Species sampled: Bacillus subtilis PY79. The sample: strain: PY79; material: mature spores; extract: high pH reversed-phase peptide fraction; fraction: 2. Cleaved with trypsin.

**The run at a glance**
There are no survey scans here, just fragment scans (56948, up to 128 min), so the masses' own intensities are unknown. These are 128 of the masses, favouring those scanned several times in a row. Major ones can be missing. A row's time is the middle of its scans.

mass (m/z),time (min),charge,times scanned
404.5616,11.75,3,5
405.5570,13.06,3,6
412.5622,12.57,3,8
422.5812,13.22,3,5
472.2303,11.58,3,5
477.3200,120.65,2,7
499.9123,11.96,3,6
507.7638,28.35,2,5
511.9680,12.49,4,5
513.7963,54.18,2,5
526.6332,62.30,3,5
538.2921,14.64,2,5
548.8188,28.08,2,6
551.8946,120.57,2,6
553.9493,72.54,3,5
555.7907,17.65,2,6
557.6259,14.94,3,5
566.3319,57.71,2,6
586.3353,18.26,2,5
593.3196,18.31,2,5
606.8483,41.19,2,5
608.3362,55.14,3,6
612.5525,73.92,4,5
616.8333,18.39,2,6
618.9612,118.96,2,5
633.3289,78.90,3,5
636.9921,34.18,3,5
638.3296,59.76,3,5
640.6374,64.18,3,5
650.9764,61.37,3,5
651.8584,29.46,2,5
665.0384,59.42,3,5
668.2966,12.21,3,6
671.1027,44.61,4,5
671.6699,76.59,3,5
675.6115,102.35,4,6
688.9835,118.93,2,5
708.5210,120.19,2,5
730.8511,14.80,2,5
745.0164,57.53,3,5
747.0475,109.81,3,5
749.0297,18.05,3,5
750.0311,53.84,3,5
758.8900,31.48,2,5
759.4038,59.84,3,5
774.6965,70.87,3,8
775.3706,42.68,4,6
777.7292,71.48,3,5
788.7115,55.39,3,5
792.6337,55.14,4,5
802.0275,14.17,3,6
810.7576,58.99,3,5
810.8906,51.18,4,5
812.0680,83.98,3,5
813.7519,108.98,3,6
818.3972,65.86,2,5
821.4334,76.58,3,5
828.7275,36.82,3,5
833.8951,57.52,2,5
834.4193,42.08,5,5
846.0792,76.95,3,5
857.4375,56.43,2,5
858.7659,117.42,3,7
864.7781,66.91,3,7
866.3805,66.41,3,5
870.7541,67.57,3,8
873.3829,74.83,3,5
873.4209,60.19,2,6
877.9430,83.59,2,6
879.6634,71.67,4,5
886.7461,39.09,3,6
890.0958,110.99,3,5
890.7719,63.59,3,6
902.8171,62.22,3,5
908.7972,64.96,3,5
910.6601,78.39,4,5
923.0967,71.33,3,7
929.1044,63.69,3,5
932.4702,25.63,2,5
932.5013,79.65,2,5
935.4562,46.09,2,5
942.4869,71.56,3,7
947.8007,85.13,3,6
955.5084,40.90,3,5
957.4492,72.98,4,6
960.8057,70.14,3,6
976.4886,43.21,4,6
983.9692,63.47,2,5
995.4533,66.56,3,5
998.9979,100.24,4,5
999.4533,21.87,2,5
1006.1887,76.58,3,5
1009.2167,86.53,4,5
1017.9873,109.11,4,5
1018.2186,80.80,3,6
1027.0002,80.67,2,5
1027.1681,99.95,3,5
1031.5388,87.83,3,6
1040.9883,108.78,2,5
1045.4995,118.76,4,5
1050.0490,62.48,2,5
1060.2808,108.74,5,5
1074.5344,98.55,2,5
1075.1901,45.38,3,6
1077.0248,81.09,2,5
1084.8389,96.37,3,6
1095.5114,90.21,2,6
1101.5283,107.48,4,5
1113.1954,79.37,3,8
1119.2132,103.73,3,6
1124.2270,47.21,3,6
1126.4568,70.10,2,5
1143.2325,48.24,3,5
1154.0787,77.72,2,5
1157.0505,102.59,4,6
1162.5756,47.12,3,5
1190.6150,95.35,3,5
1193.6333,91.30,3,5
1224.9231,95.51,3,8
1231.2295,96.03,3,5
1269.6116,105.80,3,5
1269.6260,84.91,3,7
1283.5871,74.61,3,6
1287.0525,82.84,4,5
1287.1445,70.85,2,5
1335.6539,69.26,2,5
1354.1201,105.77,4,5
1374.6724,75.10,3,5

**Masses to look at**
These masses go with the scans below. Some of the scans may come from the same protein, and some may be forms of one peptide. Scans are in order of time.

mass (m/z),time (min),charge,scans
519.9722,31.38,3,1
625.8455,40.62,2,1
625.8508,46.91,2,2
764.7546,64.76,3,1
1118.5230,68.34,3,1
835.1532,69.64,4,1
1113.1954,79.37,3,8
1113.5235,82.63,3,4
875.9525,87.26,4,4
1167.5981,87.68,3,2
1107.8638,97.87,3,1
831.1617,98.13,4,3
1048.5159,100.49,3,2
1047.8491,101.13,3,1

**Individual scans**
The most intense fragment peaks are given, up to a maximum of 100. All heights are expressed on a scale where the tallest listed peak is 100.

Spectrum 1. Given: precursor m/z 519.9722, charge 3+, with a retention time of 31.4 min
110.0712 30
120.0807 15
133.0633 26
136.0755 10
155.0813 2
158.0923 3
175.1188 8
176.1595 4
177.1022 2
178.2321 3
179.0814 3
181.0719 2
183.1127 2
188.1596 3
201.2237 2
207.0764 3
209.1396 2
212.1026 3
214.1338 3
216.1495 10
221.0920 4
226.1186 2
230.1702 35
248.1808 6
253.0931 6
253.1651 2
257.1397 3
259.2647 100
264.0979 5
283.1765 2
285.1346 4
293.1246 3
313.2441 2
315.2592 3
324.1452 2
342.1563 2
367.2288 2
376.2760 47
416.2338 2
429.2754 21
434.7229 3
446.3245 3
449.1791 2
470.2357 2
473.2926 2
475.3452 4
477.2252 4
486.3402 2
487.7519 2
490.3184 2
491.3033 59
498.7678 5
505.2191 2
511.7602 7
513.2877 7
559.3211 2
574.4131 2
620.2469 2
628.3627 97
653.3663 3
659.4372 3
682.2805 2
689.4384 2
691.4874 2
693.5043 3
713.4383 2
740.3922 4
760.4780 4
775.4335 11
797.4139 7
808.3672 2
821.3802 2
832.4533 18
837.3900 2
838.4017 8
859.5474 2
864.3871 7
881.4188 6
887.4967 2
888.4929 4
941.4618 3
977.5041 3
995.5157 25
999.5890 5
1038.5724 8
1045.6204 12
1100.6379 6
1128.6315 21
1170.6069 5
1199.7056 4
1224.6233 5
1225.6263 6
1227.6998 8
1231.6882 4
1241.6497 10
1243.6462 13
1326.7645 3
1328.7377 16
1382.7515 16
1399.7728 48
Ranking:
#1 [+229.1629]-PADK[+229.1629]EEVVGR | 75%
Source protein: 1-pyrroline-5-carboxylate dehydrogenase 2 (putC, P94391), if the peptide is right
Ion assignments: y1-NH3 158.09; y1 175.12; intact tag 230.17; b3 513.29; y5 559.32; b5 999.59; y7 1045.62; a6 1100.64; b6 1128.63; a7 1199.71; b7 1227.70; y9 1231.69; b8 1326.76

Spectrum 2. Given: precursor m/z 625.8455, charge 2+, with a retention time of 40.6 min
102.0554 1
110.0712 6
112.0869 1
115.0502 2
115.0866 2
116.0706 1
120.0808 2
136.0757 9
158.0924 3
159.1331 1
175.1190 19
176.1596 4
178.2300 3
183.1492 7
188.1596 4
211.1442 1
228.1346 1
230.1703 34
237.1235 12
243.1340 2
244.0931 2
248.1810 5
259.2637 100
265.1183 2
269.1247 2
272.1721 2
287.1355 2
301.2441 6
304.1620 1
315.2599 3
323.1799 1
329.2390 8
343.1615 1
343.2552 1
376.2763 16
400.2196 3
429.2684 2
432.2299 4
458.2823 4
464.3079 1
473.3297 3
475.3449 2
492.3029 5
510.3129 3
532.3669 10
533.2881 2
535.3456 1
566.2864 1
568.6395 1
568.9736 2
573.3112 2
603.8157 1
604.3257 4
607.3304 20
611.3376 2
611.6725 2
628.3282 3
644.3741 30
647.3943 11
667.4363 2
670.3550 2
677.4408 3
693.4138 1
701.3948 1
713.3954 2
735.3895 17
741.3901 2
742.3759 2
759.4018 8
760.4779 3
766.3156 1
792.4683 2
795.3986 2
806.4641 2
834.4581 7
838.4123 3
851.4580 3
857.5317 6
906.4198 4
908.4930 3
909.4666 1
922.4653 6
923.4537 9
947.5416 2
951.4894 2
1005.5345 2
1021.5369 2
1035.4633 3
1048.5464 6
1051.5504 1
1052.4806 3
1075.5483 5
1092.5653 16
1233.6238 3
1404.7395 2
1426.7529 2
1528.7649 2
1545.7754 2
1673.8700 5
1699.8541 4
Ranking:
#1 [+229.1629]-VYDQVLER | 90%
Source protein: 1-pyrroline-5-carboxylate dehydrogenase 2 (putC, P94391)
Ion assignments: immonium E 102.06; immonium R-NH3 112.09; immonium Y 136.08; y1-NH3 158.09; y1 175.12; intact tag 230.17; y2-NH3 287.14; a1 301.24; y2 304.16; b1 329.24; internal-DQV 343.16; y3-NH3 400.22; a2 464.31; b2 492.30; b3 607.33; y5 644.37; b4 735.39; y6-H2O 741.39; y6-NH3 742.38; y6 759.40; a5 806.46; b5 834.46; y7 922.47; b6 947.54

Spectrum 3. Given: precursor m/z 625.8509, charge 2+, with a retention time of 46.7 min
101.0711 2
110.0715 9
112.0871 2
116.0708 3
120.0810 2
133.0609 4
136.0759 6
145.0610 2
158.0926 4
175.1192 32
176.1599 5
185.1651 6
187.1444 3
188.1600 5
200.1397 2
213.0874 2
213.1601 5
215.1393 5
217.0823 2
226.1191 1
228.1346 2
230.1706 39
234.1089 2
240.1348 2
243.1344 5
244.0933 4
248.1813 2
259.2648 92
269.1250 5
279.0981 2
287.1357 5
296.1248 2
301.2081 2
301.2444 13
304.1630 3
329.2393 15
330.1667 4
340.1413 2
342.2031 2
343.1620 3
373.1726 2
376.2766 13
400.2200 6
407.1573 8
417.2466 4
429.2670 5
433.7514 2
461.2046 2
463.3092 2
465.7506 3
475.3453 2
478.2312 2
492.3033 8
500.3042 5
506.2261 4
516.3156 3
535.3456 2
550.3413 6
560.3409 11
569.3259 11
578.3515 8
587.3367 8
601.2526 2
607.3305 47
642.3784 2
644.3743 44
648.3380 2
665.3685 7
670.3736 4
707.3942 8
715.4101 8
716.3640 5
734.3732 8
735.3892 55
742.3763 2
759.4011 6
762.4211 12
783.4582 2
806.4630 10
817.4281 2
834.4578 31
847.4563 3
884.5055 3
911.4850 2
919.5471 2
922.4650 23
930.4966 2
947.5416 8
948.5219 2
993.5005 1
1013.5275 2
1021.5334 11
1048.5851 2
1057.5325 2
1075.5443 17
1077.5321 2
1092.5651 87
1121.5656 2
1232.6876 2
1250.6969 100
Same precursor as scan 2, but 6 min later. Shared peaks include scan 2's b4, b5, b6, y1, y2, y5, y6 and y7.
Ranking:
#1 [+229.1629]-VYDQVLER | 99%
Source protein: 1-pyrroline-5-carboxylate dehydrogenase 2 (putC, P94391)
Ion assignments: immonium Q 101.07; immonium R-NH3 112.09; immonium Y 136.08; y1-NH3 158.09; y1 175.12; intact tag 230.17; y2-NH3 287.14; a1 301.24; y2 304.16; b1 329.24; internal-VLE 342.20; internal-DQV 343.16; y3-NH3 400.22; internal-YDQ 407.16; y3 417.25; b2 492.30; internal-YDQV 506.23; y4 516.32; b3 607.33; y5 644.37; a4 707.39; b4 735.39; y6-NH3 742.38; y6 759.40; a5 806.46; b5-NH3 817.43; b5 834.46; a6 919.55; y7 922.47; b6 947.54; prec 1250.70

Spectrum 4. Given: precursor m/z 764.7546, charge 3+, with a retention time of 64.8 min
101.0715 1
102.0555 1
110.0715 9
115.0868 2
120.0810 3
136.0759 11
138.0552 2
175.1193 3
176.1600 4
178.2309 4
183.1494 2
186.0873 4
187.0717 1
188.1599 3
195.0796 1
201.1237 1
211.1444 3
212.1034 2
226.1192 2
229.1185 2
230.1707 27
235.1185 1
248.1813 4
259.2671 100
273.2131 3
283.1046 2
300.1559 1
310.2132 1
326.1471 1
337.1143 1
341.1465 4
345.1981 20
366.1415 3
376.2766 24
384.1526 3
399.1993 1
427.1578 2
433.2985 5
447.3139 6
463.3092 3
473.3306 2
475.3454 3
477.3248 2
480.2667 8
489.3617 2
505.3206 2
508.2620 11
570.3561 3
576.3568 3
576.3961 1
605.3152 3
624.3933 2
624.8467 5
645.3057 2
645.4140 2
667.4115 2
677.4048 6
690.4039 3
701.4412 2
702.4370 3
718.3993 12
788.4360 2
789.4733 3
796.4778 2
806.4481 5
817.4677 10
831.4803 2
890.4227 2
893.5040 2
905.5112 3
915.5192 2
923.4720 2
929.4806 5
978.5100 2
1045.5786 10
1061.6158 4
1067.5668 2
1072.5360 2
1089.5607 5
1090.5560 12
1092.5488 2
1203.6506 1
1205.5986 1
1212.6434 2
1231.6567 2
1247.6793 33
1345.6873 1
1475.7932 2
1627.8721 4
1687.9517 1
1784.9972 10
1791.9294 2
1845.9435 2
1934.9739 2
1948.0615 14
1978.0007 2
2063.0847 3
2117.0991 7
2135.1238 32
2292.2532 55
Ranking:
#1 [+229.1629]-DYPLVIN[+0.9840]GERVETEAK[+229.1629] | 99%
Source protein: 1-pyrroline-5-carboxylate dehydrogenase 2 (putC, P94391)
Ion assignments: immonium E 102.06; immonium Y 136.08; intact tag 230.17; internal-PLV 310.21; b1 345.20; y1 376.28; y2 447.31; a2 480.27; b2 508.26; y3 576.36; b3 605.32; y4 677.40; a4 690.40; b4 718.40; y5-H2O 788.44; a5 789.47; y5 806.45; b5 817.47; y6 905.51; b14++ 923.47; b7 1045.58; y7 1061.62; y9 1247.68; y10-NH3 1345.69; y11 1475.79; y13 1687.95; y14 1785.00; b14 1845.94; y15 1948.06; prec 2292.25

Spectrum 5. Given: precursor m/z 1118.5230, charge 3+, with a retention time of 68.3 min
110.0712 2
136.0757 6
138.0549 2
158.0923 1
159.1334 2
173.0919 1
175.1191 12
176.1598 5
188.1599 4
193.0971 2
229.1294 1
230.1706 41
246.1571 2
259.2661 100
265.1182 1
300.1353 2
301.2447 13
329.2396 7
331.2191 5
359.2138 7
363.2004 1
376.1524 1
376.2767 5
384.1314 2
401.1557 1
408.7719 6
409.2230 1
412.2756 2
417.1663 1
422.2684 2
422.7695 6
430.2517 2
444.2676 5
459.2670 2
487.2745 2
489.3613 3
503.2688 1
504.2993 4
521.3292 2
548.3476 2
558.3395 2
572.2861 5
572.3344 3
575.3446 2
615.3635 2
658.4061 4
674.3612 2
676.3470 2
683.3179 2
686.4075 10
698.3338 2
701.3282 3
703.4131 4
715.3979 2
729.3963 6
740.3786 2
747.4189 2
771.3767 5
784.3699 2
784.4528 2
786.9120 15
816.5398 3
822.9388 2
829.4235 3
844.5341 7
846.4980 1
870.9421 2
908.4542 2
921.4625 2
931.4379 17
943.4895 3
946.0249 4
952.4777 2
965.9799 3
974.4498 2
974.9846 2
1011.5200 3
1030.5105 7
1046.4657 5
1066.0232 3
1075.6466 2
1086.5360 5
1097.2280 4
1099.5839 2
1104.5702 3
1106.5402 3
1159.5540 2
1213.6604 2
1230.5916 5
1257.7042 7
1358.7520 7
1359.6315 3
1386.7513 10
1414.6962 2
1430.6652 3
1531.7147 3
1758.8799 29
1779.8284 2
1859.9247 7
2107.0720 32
Ranking:
#1 [+229.1629]-EAGK[+229.1629]PW[+15.9949]NEADADTAEAIDFM[+15.9949]EYYAR | 70%
#2 [+229.1629]-EAGK[+229.1629]P[+15.9949]WNEADADTAEAIDFM[+15.9949]EYYAR | 5%
The doubt is over which residue is modified.
Source protein: 1-pyrroline-5-carboxylate dehydrogenase 2 (putC, P94391), if the peptide is right
Ion assignments for the first candidate: immonium Y 136.08; y1-NH3 158.09; y1 175.12; y2-NH3 229.13; intact tag 230.17; y2 246.16; a1 331.22; b1 359.21; y3 409.22; internal-DTAE 417.17; b4++ 422.77; b2 430.25; b3 487.27; y4 572.29; b6++ 572.33; y5-H2O 683.32; y5 701.33; b9++ 729.40; y6-CH4SO 784.37; b10++ 786.91; a4 816.54; b4 844.53; b12-H2O++ 870.94; b13-H2O++ 921.46; y7-CH4SO 931.44; b14++ 965.98; b15++ 1030.51; y8-CH4SO 1046.47; b16++ 1066.02; y9-CH4SO 1159.55; y10-CH4SO 1230.59; b7 1257.70; a8 1358.75; y11-CH4SO 1359.63; b8 1386.75; y12-CH4SO 1430.67; y13-CH4SO 1531.71; b12 1758.88; b13 1859.92

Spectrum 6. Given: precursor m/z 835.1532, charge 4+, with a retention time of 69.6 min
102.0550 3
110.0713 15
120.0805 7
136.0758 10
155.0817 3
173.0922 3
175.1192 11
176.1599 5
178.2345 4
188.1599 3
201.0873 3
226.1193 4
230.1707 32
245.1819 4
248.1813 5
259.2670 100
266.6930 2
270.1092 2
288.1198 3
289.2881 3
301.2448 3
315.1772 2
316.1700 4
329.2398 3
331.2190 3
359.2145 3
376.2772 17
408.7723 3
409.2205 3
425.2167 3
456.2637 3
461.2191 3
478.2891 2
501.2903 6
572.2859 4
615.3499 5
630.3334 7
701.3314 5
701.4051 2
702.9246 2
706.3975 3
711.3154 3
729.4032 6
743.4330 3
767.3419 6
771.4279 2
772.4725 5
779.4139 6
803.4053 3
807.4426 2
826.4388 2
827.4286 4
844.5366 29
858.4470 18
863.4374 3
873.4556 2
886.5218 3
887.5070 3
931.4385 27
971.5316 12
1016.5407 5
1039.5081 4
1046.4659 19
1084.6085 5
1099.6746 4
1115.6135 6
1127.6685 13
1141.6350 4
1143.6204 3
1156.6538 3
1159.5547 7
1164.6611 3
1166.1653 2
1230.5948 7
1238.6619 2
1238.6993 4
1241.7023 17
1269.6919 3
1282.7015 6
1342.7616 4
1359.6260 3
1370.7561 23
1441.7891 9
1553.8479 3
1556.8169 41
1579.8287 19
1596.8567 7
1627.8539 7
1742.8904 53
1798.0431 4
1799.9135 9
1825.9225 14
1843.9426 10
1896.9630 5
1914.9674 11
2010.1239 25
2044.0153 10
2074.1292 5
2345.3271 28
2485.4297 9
Ranking:
#1 [+229.1629]-EAGK[+229.1629]PWNEADADTAEAIDFM[+15.9949]EYYAR | 90%
Source protein: 1-pyrroline-5-carboxylate dehydrogenase 2 (putC, P94391)
Ion assignments: immonium E 102.06; immonium F 120.08; immonium Y 136.08; y1 175.12; intact tag 230.17; internal-ADT-H2O 270.11; internal-ADT 288.12; a1 331.22; b1 359.21; y3 409.22; y4 572.29; y5 701.33; b4 844.54; b12-NH3++ 863.44; y7-CH4SO 931.44; y8-CH4SO 1046.47; a6 1099.67; b6 1127.67; y9-CH4SO 1159.55; b7 1241.70; a8 1342.76; y11-CH4SO 1359.63; b8 1370.76; b9 1441.79; b10 1556.82; b11 1627.85; b12 1742.89; b13-H2O 1825.92; b13 1843.94; b14-H2O 1896.96; b14 1914.97; b15 2044.02

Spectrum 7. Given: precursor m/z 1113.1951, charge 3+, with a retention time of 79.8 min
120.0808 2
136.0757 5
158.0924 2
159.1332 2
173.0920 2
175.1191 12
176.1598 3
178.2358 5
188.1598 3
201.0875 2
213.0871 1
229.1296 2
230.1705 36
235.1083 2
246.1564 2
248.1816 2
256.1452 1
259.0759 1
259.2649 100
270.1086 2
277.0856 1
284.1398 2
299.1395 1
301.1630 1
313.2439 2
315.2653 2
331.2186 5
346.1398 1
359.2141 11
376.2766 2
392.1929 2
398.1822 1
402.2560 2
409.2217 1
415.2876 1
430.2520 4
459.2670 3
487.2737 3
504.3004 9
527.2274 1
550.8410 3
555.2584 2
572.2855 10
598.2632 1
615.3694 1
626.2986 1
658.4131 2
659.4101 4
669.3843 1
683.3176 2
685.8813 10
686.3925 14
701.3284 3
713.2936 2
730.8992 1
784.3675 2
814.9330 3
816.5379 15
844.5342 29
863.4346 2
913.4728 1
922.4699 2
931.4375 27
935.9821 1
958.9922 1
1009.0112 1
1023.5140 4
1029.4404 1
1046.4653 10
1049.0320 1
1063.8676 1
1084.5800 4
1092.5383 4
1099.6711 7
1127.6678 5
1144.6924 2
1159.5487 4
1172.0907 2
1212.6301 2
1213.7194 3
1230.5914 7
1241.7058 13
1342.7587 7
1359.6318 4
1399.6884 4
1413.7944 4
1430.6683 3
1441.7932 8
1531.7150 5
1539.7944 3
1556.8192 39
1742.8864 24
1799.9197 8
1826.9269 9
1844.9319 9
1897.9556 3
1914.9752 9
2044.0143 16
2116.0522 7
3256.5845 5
Same neutral mass as scan 6, at another charge, but 10 min later. Shared peaks include that scan's b10, b12, b14, b15, y1, y3, y4 and y5.
Ranking:
#1 [+229.1629]-EAGK[+229.1629]PWNEADADTAEAIDFM[+15.9949]EYYAR | 99%
Source protein: 1-pyrroline-5-carboxylate dehydrogenase 2 (putC, P94391)
Ion assignments: immonium F 120.08; immonium Y 136.08; y1-NH3 158.09; y1 175.12; y2-NH3 229.13; intact tag 230.17; y2 246.16; a1 331.22; b1 359.21; y3-NH3 392.19; internal-PWN 398.18; a2 402.26; y3 409.22; b2 430.25; b3 487.27; internal-PWNE 527.23; y4-NH3 555.26; y4 572.29; internal-PWNEA 598.26; y5-H2O 683.32; b8++ 685.88; y5 701.33; internal-PWNEAD 713.29; y6-CH4SO 784.37; a4 816.54; b4 844.53; b12-NH3++ 863.43; b13-H2O++ 913.47; b13++ 922.47; y7-CH4SO 931.44; y8-CH4SO 1046.47; b16-H2O++ 1049.03; a6 1099.67; b6 1127.67; y9-CH4SO 1159.55; b18++ 1172.09; a7 1213.72; y10-CH4SO 1230.59; b7 1241.71; y11-CH4SO 1359.63; a9 1413.79; y12-CH4SO 1430.67; b9 1441.79; y13-CH4SO 1531.72; b10-NH3 1539.79; b10 1556.82; b12 1742.89; b14-NH3 1897.96; b14 1914.98; b15 2044.01

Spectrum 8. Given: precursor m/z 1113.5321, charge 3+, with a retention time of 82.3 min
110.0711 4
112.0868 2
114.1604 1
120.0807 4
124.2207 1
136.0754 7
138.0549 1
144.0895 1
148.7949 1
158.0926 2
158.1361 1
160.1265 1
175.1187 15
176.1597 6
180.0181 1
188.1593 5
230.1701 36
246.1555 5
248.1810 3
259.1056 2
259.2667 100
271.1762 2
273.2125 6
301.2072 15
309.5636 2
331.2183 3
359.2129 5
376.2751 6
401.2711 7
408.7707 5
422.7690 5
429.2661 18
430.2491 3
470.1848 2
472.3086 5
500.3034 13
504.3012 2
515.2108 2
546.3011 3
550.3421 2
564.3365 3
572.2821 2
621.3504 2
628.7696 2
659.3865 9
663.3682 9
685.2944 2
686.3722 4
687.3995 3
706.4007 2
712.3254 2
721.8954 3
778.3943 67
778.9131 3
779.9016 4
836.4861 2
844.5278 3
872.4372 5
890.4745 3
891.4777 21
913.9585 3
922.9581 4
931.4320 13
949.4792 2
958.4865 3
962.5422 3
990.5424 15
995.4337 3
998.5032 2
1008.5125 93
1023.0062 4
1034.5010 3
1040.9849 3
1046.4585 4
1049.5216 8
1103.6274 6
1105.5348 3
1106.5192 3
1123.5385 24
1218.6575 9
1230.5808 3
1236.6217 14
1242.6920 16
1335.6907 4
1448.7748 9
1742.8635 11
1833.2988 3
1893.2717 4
Compared with scan 6, this peptide measures about 0.99 Da heavier. Shared peaks include scan 6's b1, b4, y1 and y4. Moved by the same mass: scan 6's b7 to 1242.69.
Ranking:
#1 [+229.1629]-EAGK[+229.1629]PWN[+0.9840]EADADTAEAIDFM[+15.9949]EYYAR | 90%
Source protein: 1-pyrroline-5-carboxylate dehydrogenase 2 (putC, P94391)
Ion assignments: immonium R-NH3 112.09; immonium F 120.08; immonium Y 136.08; y1-NH3 158.09; y1 175.12; intact tag 230.17; y2 246.16; a1 331.22; b1 359.21; b4++ 422.77; b2 430.25; b6++ 564.34; y4 572.28; b8++ 686.37; y11++ 712.33; b9++ 721.90; b4 844.53; b12++ 872.44; b13-H2O++ 913.96; b13++ 922.96; y7-CH4SO 931.43; b14-H2O++ 949.48; b14++ 958.49; y7 995.43; b15++ 1023.01; y8-CH4SO 1046.46; b16-H2O++ 1049.52; y10-CH4SO 1230.58; b7 1242.69

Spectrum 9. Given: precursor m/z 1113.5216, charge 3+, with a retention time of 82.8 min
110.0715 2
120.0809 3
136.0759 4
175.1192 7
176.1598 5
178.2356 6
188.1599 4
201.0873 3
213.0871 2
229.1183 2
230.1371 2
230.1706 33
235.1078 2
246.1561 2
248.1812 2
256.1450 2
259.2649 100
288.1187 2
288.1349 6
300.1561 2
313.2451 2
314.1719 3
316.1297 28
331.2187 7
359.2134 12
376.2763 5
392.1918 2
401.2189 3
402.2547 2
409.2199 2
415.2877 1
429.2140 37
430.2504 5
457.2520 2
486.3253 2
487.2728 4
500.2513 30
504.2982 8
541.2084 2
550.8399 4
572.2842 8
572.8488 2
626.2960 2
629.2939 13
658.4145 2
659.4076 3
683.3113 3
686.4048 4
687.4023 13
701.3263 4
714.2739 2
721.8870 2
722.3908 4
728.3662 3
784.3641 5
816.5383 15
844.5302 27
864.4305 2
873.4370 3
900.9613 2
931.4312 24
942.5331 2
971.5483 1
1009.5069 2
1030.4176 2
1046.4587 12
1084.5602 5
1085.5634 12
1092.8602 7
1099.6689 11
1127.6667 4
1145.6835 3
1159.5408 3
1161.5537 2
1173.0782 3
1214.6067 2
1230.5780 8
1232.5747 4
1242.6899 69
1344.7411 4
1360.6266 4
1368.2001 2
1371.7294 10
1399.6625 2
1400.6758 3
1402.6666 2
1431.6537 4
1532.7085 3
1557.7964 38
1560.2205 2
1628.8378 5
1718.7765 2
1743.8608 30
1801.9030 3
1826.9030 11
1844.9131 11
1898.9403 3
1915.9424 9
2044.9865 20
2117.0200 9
Same precursor as scan 8. Shared peaks include that scan's b1, b2, b4, b7, b9++, y1, y2 and y4.
Ranking:
#1 [+229.1629]-EAGK[+229.1629]PWN[+0.9840]EADADTAEAIDFM[+15.9949]EYYAR | 99%
Source protein: 1-pyrroline-5-carboxylate dehydrogenase 2 (putC, P94391)
Ion assignments: immonium F 120.08; immonium Y 136.08; y1 175.12; intact tag 230.17; y2 246.16; internal-ADT 288.12; internal-AID 300.16; internal-EAI 314.17; a1 331.22; b1 359.21; y3-NH3 392.19; a2 402.25; y3 409.22; b2 430.25; internal-AGK[+229.1629] 486.33; b3 487.27; y4 572.28; y5-H2O 683.31; y5 701.33; internal-PWN[+0.9840]EAD 714.27; b9++ 721.89; y6-CH4SO 784.36; a4 816.54; b4 844.53; y7-CH4SO 931.43; y8-CH4SO 1046.46; a6 1099.67; b6 1127.67; y9-CH4SO 1159.54; y10-CH4SO 1230.58; b7 1242.69; b8 1371.73; b10 1557.80; b11 1628.84; b12 1743.86; b13-H2O 1826.90; b13 1844.91; b14 1915.94; b15 2044.99

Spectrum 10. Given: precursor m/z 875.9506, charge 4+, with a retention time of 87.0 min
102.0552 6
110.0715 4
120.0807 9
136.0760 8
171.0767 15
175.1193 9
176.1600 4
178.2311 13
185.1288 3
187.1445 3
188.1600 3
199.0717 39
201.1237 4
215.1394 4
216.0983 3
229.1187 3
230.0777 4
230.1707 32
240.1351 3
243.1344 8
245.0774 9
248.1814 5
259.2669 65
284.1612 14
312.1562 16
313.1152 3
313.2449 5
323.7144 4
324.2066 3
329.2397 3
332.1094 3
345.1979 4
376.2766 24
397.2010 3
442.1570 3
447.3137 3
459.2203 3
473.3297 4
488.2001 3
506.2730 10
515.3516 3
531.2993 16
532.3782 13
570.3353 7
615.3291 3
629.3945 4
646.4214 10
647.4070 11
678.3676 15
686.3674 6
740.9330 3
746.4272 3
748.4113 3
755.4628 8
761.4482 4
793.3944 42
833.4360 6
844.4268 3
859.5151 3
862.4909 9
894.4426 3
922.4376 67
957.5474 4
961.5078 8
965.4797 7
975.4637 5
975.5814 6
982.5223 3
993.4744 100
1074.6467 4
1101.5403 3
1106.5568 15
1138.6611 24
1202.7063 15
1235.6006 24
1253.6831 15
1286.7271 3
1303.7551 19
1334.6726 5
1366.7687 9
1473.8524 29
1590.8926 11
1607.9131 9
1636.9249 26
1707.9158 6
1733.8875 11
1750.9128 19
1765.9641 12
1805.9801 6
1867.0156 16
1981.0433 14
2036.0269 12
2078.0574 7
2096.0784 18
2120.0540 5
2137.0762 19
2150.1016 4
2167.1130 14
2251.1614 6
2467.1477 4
Ranking:
#1 [+229.1629]-VSDFDEALEVANN[+0.9840]TEYGLTGAVITN[+0.9840]NRK[+229.1629] | 50%
#2 [+229.1629]-VSDFDEALEVAN[+0.9840]NTEYGLTGAVITN[+0.9840]NRK[+229.1629] | 35%
#3 [+229.1629]-VSDFDEALEVANN[+0.9840]TEYGLTGAVITNN[+0.9840]RK[+229.1629] | 5%
The doubt is over which residue is modified.
Source protein: 1-pyrroline-5-carboxylate dehydrogenase 2 (putC, P94391)
Ion assignments for the first candidate: immonium E 102.06; immonium F 120.08; immonium Y 136.08; internal-AL 185.13; internal-LT-CO 187.14; internal-EV-CO 201.12; internal-LT 215.14; internal-EV 229.12; internal-NN[+0.9840] 230.08; intact tag 230.17; internal-LE 243.13; internal-DE 245.08; y3++ 323.71; b1 329.24; y1 376.28; y2-NH3 515.35; b3 531.30; y2 532.38; y3-NH3 629.39; y3 646.42; b4 678.37; y4 761.45; b5 793.39; y5 862.49; a6 894.44; b6 922.44; a7 965.48; b7-H2O 975.46; y6 975.58; y16-H2O++ 982.52; b7 993.47; y7 1074.65; b8 1106.56; y9 1202.71; b9 1235.60; y10-NH3 1286.73; y10 1303.76; b10 1334.67; y12 1473.85; y13 1636.92; y14 1765.96; y15 1867.02; y17-H2O 2078.06; y17 2096.08; y18-NH3 2150.10; y18 2167.11

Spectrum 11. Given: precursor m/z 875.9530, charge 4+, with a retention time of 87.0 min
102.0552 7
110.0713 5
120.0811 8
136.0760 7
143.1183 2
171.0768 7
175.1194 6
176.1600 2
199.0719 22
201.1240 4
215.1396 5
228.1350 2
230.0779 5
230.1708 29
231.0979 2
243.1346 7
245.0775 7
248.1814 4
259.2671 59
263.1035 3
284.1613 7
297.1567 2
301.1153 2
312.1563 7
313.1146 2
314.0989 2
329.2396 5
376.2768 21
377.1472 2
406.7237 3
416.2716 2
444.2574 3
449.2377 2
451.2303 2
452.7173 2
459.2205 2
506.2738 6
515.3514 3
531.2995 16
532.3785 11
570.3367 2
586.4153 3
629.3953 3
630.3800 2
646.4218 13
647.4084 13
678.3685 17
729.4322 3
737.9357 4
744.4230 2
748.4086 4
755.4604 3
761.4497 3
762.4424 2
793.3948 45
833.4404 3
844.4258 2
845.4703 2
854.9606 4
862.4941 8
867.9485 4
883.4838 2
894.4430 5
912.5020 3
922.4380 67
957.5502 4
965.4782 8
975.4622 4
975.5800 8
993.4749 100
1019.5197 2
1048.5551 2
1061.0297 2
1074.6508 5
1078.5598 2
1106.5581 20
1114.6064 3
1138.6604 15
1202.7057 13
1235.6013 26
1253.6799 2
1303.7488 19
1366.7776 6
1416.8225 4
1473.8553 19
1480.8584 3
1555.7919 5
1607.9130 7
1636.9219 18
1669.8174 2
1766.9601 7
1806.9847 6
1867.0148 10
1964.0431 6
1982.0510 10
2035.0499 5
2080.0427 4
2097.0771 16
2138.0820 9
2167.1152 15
Ranking:
#1 [+229.1629]-VSDFDEALEVANN[+0.9840]TEYGLTGAVITN[+0.9840]NRK[+229.1629] | 30%
#2 [+229.1629]-VSDFDEALEVANN[+0.9840]TEYGLTGAVITNN[+0.9840]RK[+229.1629] | 25%
#3 [+229.1629]-VSDFDEALEVAN[+0.9840]NTEYGLTGAVITN[+0.9840]NRK[+229.1629] | 15%
#4 [+229.1629]-VSDFDEALEVAN[+0.9840]NTEYGLTGAVITNN[+0.9840]RK[+229.1629] | 15%
The doubt is over which residue is modified.
Source protein: 1-pyrroline-5-carboxylate dehydrogenase 2 (putC, P94391)
Ion assignments for the first candidate: immonium E 102.06; immonium F 120.08; immonium Y 136.08; internal-LT 215.14; internal-GAV 228.14; internal-NN[+0.9840] 230.08; intact tag 230.17; internal-TE 231.10; internal-LE 243.13; internal-DE 245.08; internal-DF 263.10; internal-ANN[+0.9840] 301.12; b1 329.24; y1 376.28; b2 416.27; y2-NH3 515.35; b3 531.30; y2 532.38; y3-NH3 629.40; y3 646.42; b4 678.37; y4-NH3 744.42; y4 761.45; b5 793.39; y5-NH3 845.47; y5 862.49; y14++ 883.48; a6 894.44; b6 922.44; a7 965.48; b7-H2O 975.46; y6 975.58; b7 993.47; y17++ 1048.56; y7 1074.65; a8 1078.56; b8 1106.56; y9 1202.71; b9 1235.60; y10 1303.75; y12 1473.86; y13 1636.92; y15 1867.01; y16-H2O 1964.04; y16 1982.05; y18 2167.12

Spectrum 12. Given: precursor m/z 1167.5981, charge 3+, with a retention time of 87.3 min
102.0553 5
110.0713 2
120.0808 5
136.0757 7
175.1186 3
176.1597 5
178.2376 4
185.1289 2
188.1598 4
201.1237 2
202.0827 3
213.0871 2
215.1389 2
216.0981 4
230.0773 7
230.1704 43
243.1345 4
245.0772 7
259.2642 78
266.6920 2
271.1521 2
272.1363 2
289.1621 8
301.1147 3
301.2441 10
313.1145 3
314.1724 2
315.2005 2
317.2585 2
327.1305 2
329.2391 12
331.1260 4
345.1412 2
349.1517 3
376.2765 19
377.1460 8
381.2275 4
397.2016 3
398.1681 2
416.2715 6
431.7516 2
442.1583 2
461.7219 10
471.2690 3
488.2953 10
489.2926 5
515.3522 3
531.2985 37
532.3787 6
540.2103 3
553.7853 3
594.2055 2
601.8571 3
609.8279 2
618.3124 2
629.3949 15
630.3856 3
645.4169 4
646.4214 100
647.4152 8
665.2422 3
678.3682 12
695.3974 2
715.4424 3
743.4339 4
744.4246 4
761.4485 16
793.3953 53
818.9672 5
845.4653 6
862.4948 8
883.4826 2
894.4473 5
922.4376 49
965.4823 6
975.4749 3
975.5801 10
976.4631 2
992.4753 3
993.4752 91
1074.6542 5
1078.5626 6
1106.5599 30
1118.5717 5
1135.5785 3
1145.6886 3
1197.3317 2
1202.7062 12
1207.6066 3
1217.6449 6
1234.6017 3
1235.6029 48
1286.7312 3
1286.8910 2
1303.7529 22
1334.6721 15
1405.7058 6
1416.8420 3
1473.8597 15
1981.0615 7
Ranking:
#1 [+229.1629]-VSDFDEALEVAN[+0.9840]NTEYGLTGAVITN[+0.9840]NRK[+229.1629] | 65%
#2 [+229.1629]-VSDFDEALEVANNTEYGLTGAVITN[+0.9840]NRK[+229.1629] via the M+1 peak | 15%
#3 [+229.1629]-VSDFDEALEVANN[+0.9840]TEYGLTGAVITN[+0.9840]NRK[+229.1629] | 15%
Source protein: 1-pyrroline-5-carboxylate dehydrogenase 2 (putC, P94391)
Ion assignments for the first candidate: immonium E 102.06; immonium F 120.08; immonium Y 136.08; internal-AL 185.13; internal-N[+0.9840]N-CO 202.08; internal-LT 215.14; internal-NT 216.10; internal-N[+0.9840]N 230.08; intact tag 230.17; internal-LE 243.13; internal-DE 245.08; y2++ 266.69; internal-NR 271.15; internal-AN[+0.9840]N 301.11; a1 301.24; internal-N[+0.9840]NT-H2O 313.11; internal-EAL 314.17; y3-NH3++ 315.20; internal-NTE-H2O 327.13; b1 329.24; internal-N[+0.9840]NT 331.13; internal-NTE 345.14; y1 376.28; y4++ 381.23; b2 416.27; y5++ 431.75; y6++ 488.30; y2-NH3 515.35; b3 531.30; y2 532.38; y9++ 601.86; y3-NH3 629.39; y3 646.42; b4 678.37; y4-H2O 743.43; y4-NH3 744.42; y4 761.45; b5 793.40; y13++ 818.97; y5-NH3 845.47; y5 862.49; y14++ 883.48; a6 894.45; b6 922.44; a7 965.48; y6 975.58; b7 993.48; y7 1074.65; a8 1078.56; b8 1106.56; y8 1145.69; y9 1202.71; a9 1207.61; b9 1235.60; y10-NH3 1286.73; y10 1303.75; b10 1334.67; b11 1405.71; y11 1416.84; y12 1473.86; y16 1981.06

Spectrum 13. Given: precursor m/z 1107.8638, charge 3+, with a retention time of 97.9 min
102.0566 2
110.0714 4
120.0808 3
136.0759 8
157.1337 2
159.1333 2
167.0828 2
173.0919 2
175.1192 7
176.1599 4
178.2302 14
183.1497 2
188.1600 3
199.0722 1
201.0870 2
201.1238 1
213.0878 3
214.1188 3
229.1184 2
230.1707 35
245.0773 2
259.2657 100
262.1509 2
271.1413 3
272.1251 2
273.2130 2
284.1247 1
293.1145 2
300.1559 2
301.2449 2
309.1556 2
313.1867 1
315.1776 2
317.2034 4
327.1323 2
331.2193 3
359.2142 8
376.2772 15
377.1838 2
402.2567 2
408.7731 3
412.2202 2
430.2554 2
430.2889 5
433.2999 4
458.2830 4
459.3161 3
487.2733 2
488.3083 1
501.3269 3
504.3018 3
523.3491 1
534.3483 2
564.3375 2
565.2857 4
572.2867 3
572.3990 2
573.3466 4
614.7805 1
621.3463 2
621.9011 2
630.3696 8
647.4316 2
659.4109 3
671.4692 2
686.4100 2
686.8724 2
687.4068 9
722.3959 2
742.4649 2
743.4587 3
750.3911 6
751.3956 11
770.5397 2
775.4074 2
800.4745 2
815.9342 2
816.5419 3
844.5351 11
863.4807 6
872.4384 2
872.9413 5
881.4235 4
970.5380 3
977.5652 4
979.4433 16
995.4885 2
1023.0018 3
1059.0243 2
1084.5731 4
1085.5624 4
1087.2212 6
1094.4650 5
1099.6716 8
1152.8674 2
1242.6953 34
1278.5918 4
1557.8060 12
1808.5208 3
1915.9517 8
Compared with scan 7, this peptide measures about 15.99 Da lighter. Shared peaks include scan 7's b1, b2, b3, b4, y1 and y4.
Ranking:
#1 [+229.1629]-EAGK[+229.1629]PWNEADADTAEAIDFMEYYAR | 90%
Source protein: 1-pyrroline-5-carboxylate dehydrogenase 2 (putC, P94391)
Ion assignments: immonium E 102.06; immonium F 120.08; immonium Y 136.08; y1 175.12; intact tag 230.17; a1 331.22; b1 359.21; a2 402.26; b2 430.26; b3 487.27; b6++ 564.34; y4 572.29; a4 816.54; b4 844.54; y7 979.44; y8 1094.47; y10 1278.59

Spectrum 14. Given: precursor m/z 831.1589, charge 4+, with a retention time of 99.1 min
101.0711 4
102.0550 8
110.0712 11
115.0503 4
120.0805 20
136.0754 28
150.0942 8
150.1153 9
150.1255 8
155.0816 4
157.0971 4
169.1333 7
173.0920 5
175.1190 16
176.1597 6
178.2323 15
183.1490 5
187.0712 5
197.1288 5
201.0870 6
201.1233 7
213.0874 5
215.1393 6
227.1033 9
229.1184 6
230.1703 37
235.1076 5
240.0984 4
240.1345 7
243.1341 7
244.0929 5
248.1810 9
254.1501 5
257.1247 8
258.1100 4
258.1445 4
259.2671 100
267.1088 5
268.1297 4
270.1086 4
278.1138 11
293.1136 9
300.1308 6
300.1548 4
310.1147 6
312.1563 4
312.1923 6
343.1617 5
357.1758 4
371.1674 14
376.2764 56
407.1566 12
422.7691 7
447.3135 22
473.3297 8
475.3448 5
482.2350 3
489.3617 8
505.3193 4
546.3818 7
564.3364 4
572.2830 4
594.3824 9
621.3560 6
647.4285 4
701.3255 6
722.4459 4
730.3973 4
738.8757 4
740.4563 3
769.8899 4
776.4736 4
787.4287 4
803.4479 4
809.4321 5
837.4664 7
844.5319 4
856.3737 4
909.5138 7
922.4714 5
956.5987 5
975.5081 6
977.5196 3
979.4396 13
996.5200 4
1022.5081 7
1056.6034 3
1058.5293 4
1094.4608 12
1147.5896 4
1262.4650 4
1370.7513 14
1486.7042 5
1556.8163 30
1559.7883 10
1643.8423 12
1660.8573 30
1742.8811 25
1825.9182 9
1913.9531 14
Same neutral mass as scan 13, at another charge. The peaks in common include scan 13's b4, b6++, y1, y4, y7 and y8.
Ranking:
#1 [+229.1629]-EAGK[+229.1629]PWNEADADTAEAIDFMEYYAR | 90%
Source protein: 1-pyrroline-5-carboxylate dehydrogenase 2 (putC, P94391)
Ion assignments: immonium E 102.06; immonium F 120.08; immonium Y 136.08; y1 175.12; intact tag 230.17; internal-ADA 258.11; internal-AID 300.15; b4++ 422.77; b6++ 564.34; y4 572.28; b7++ 621.36; y5 701.33; b4 844.53; b13++ 922.47; y7 979.44; b15++ 1022.51; y8 1094.46; b8 1370.75; b10 1556.82; b12 1742.88; b13-H2O 1825.92

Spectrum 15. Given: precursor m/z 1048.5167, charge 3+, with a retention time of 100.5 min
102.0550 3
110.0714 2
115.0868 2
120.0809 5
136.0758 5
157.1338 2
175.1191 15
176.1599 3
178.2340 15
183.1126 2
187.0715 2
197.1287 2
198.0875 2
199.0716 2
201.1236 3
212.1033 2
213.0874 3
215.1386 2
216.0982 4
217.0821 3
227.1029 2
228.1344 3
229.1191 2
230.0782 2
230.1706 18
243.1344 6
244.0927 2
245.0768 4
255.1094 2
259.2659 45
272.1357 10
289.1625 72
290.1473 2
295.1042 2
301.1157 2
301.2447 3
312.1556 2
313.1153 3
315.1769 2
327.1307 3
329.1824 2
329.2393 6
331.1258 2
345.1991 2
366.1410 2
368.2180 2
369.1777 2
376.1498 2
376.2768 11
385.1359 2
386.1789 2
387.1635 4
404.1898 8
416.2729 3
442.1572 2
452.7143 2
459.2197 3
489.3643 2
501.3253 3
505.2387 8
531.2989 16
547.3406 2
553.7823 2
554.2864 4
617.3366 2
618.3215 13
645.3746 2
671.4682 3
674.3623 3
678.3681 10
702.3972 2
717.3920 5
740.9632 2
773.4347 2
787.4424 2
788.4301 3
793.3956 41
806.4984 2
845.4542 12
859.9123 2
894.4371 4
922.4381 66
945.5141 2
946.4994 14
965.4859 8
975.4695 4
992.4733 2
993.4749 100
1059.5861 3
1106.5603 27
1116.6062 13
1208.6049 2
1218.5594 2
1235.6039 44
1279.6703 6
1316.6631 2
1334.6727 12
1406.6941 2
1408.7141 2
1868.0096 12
Ranking:
#1 [+229.1629]-VSDFDEALEVANNTEYGLTGAVITN[+0.9840]NR via the M+1 peak | 70%
#2 [+229.1629]-VSDFDEALEVAN[+0.9840]NTEYGLTGAVITN[+0.9840]NR | 10%
#3 [+229.1629]-VSDFDEALEVANN[+0.9840]TEYGLTGAVITN[+0.9840]NR | 5%
Source protein: 1-pyrroline-5-carboxylate dehydrogenase 2 (putC, P94391)
Ion assignments for the first candidate: immonium E 102.06; immonium F 120.08; immonium Y 136.08; y1 175.12; internal-LT-H2O 197.13; internal-NT-H2O 198.09; internal-TN[+0.9840]-H2O 199.07; internal-EV-CO 201.12; internal-LT 215.14; internal-NT 216.10; internal-TN[+0.9840] 217.08; internal-GAV 228.13; internal-EV 229.12; internal-N[+0.9840]N 230.08; intact tag 230.17; internal-LE 243.13; internal-DE 245.08; y2-NH3 272.14; y2 289.16; a1 301.24; internal-TN[+0.9840]N-H2O 313.12; internal-GLTG 329.18; b1 329.24; internal-TN[+0.9840]N 331.13; y3-H2O 386.18; y3-NH3 387.16; y3 404.19; b2 416.27; y4 505.24; b3 531.30; y5 618.32; b4 678.37; y6 717.39; y7 788.43; b5 793.40; y8 845.45; b6 922.44; y9 946.50; a7 965.49; b7-H2O 975.47; b7 993.47; y10 1059.59; b8 1106.56; y11 1116.61; b9 1235.60; y12 1279.67; b10-H2O 1316.66; b10 1334.67; y13 1408.71

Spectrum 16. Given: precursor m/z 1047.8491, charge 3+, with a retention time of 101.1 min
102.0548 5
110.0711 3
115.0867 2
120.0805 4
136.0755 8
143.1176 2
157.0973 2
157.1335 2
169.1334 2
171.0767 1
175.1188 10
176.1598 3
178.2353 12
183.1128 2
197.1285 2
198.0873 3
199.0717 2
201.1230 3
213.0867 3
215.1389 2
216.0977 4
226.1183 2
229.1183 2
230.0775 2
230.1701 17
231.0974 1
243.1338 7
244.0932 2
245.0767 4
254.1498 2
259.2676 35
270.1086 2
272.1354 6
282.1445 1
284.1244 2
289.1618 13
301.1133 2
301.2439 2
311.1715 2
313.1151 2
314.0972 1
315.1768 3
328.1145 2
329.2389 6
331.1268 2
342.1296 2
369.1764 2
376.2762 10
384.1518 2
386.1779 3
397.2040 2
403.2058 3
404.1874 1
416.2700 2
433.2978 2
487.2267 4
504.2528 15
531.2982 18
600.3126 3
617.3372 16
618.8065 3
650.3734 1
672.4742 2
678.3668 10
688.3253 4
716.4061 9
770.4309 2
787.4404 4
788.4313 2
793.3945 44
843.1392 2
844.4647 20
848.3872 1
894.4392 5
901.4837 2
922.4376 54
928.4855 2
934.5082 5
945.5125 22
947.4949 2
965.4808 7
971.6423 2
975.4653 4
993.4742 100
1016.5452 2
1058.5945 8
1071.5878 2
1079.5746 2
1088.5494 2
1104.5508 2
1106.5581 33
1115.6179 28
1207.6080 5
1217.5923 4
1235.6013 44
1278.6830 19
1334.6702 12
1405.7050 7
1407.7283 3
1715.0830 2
Ranking:
#1 [+229.1629]-VSDFDEALEVANNTEYGLTGAVITNNR | 90%
Source protein: 1-pyrroline-5-carboxylate dehydrogenase 2 (putC, P94391)
Ion assignments: immonium E 102.05; immonium F 120.08; immonium Y 136.08; y1 175.12; internal-LT-H2O 197.13; internal-NT-H2O 198.09; internal-EV-CO 201.12; internal-TE-H2O 213.09; internal-LT 215.14; internal-NT 216.10; internal-EV 229.12; intact tag 230.17; internal-TE 231.10; internal-LE 243.13; internal-DE 245.08; y2-NH3 272.14; y2 289.16; a1 301.24; b1 329.24; y3-NH3 386.18; y3 403.21; b2 416.27; y4-NH3 487.23; y4 504.25; b3 531.30; y5-NH3 600.31; y5 617.34; a4 650.37; b4 678.37; y6 716.41; y7 787.44; b5 793.39; y8 844.46; a6 894.44; b6 922.44; y9-NH3 928.49; y9 945.51; a7 965.48; b7-H2O 975.47; b7 993.47; y10 1058.59; b8-H2O 1088.55; b8 1106.56; y11 1115.62; a9 1207.61; b9-H2O 1217.59; b9 1235.60; y12 1278.68; b10 1334.67; b11 1405.71; y13 1407.73

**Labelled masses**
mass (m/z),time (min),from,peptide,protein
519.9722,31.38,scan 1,[+229.1629]-PADK[+229.1629]EEVVGR (uncertain),"putC, if the peptide is right"
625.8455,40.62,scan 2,[+229.1629]-VYDQVLER,putC
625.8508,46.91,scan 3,[+229.1629]-VYDQVLER,putC
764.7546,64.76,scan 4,[+229.1629]-DYPLVIN[+0.9840]GERVETEAK[+229.1629],putC
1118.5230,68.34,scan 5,[+229.1629]-EAGK[+229.1629]PW[+15.9949]NEADADTAEAIDFM[+15.9949]EYYAR (uncertain),"putC, if the peptide is right"
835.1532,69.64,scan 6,[+229.1629]-EAGK[+229.1629]PWNEADADTAEAIDFM[+15.9949]EYYAR,putC
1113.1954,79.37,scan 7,[+229.1629]-EAGK[+229.1629]PWNEADADTAEAIDFM[+15.9949]EYYAR,putC
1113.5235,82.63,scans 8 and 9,[+229.1629]-EAGK[+229.1629]PWN[+0.9840]EADADTAEAIDFM[+15.9949]EYYAR,putC
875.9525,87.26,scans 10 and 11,[+229.1629]-VSDFDEALEVANN[+0.9840]TEYGLTGAVITN[+0.9840]NRK[+229.1629] (site uncertain),putC
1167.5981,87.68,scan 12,[+229.1629]-VSDFDEALEVAN[+0.9840]NTEYGLTGAVITN[+0.9840]NRK[+229.1629] (modification uncertain),putC
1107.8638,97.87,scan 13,[+229.1629]-EAGK[+229.1629]PWNEADADTAEAIDFMEYYAR,putC
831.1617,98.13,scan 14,[+229.1629]-EAGK[+229.1629]PWNEADADTAEAIDFMEYYAR,putC
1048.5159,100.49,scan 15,[+229.1629]-VSDFDEALEVANNTEYGLTGAVITN[+0.9840]NR via the M+1 peak (modification uncertain),putC
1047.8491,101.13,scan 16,[+229.1629]-VSDFDEALEVANNTEYGLTGAVITNNR,putC

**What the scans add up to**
- Scans 2, 3, 4, 6, 7, 8, 9, 10, 11, 12, 13, 14, 15 and 16: 5 peptides of 1-pyrroline-5-carboxylate dehydrogenase 2 (putC, P94391). These scans cover residues 36-51, 122-146, 332-339 and 427-454 of its 515 residues. Scans 1 and 5 may belong here too.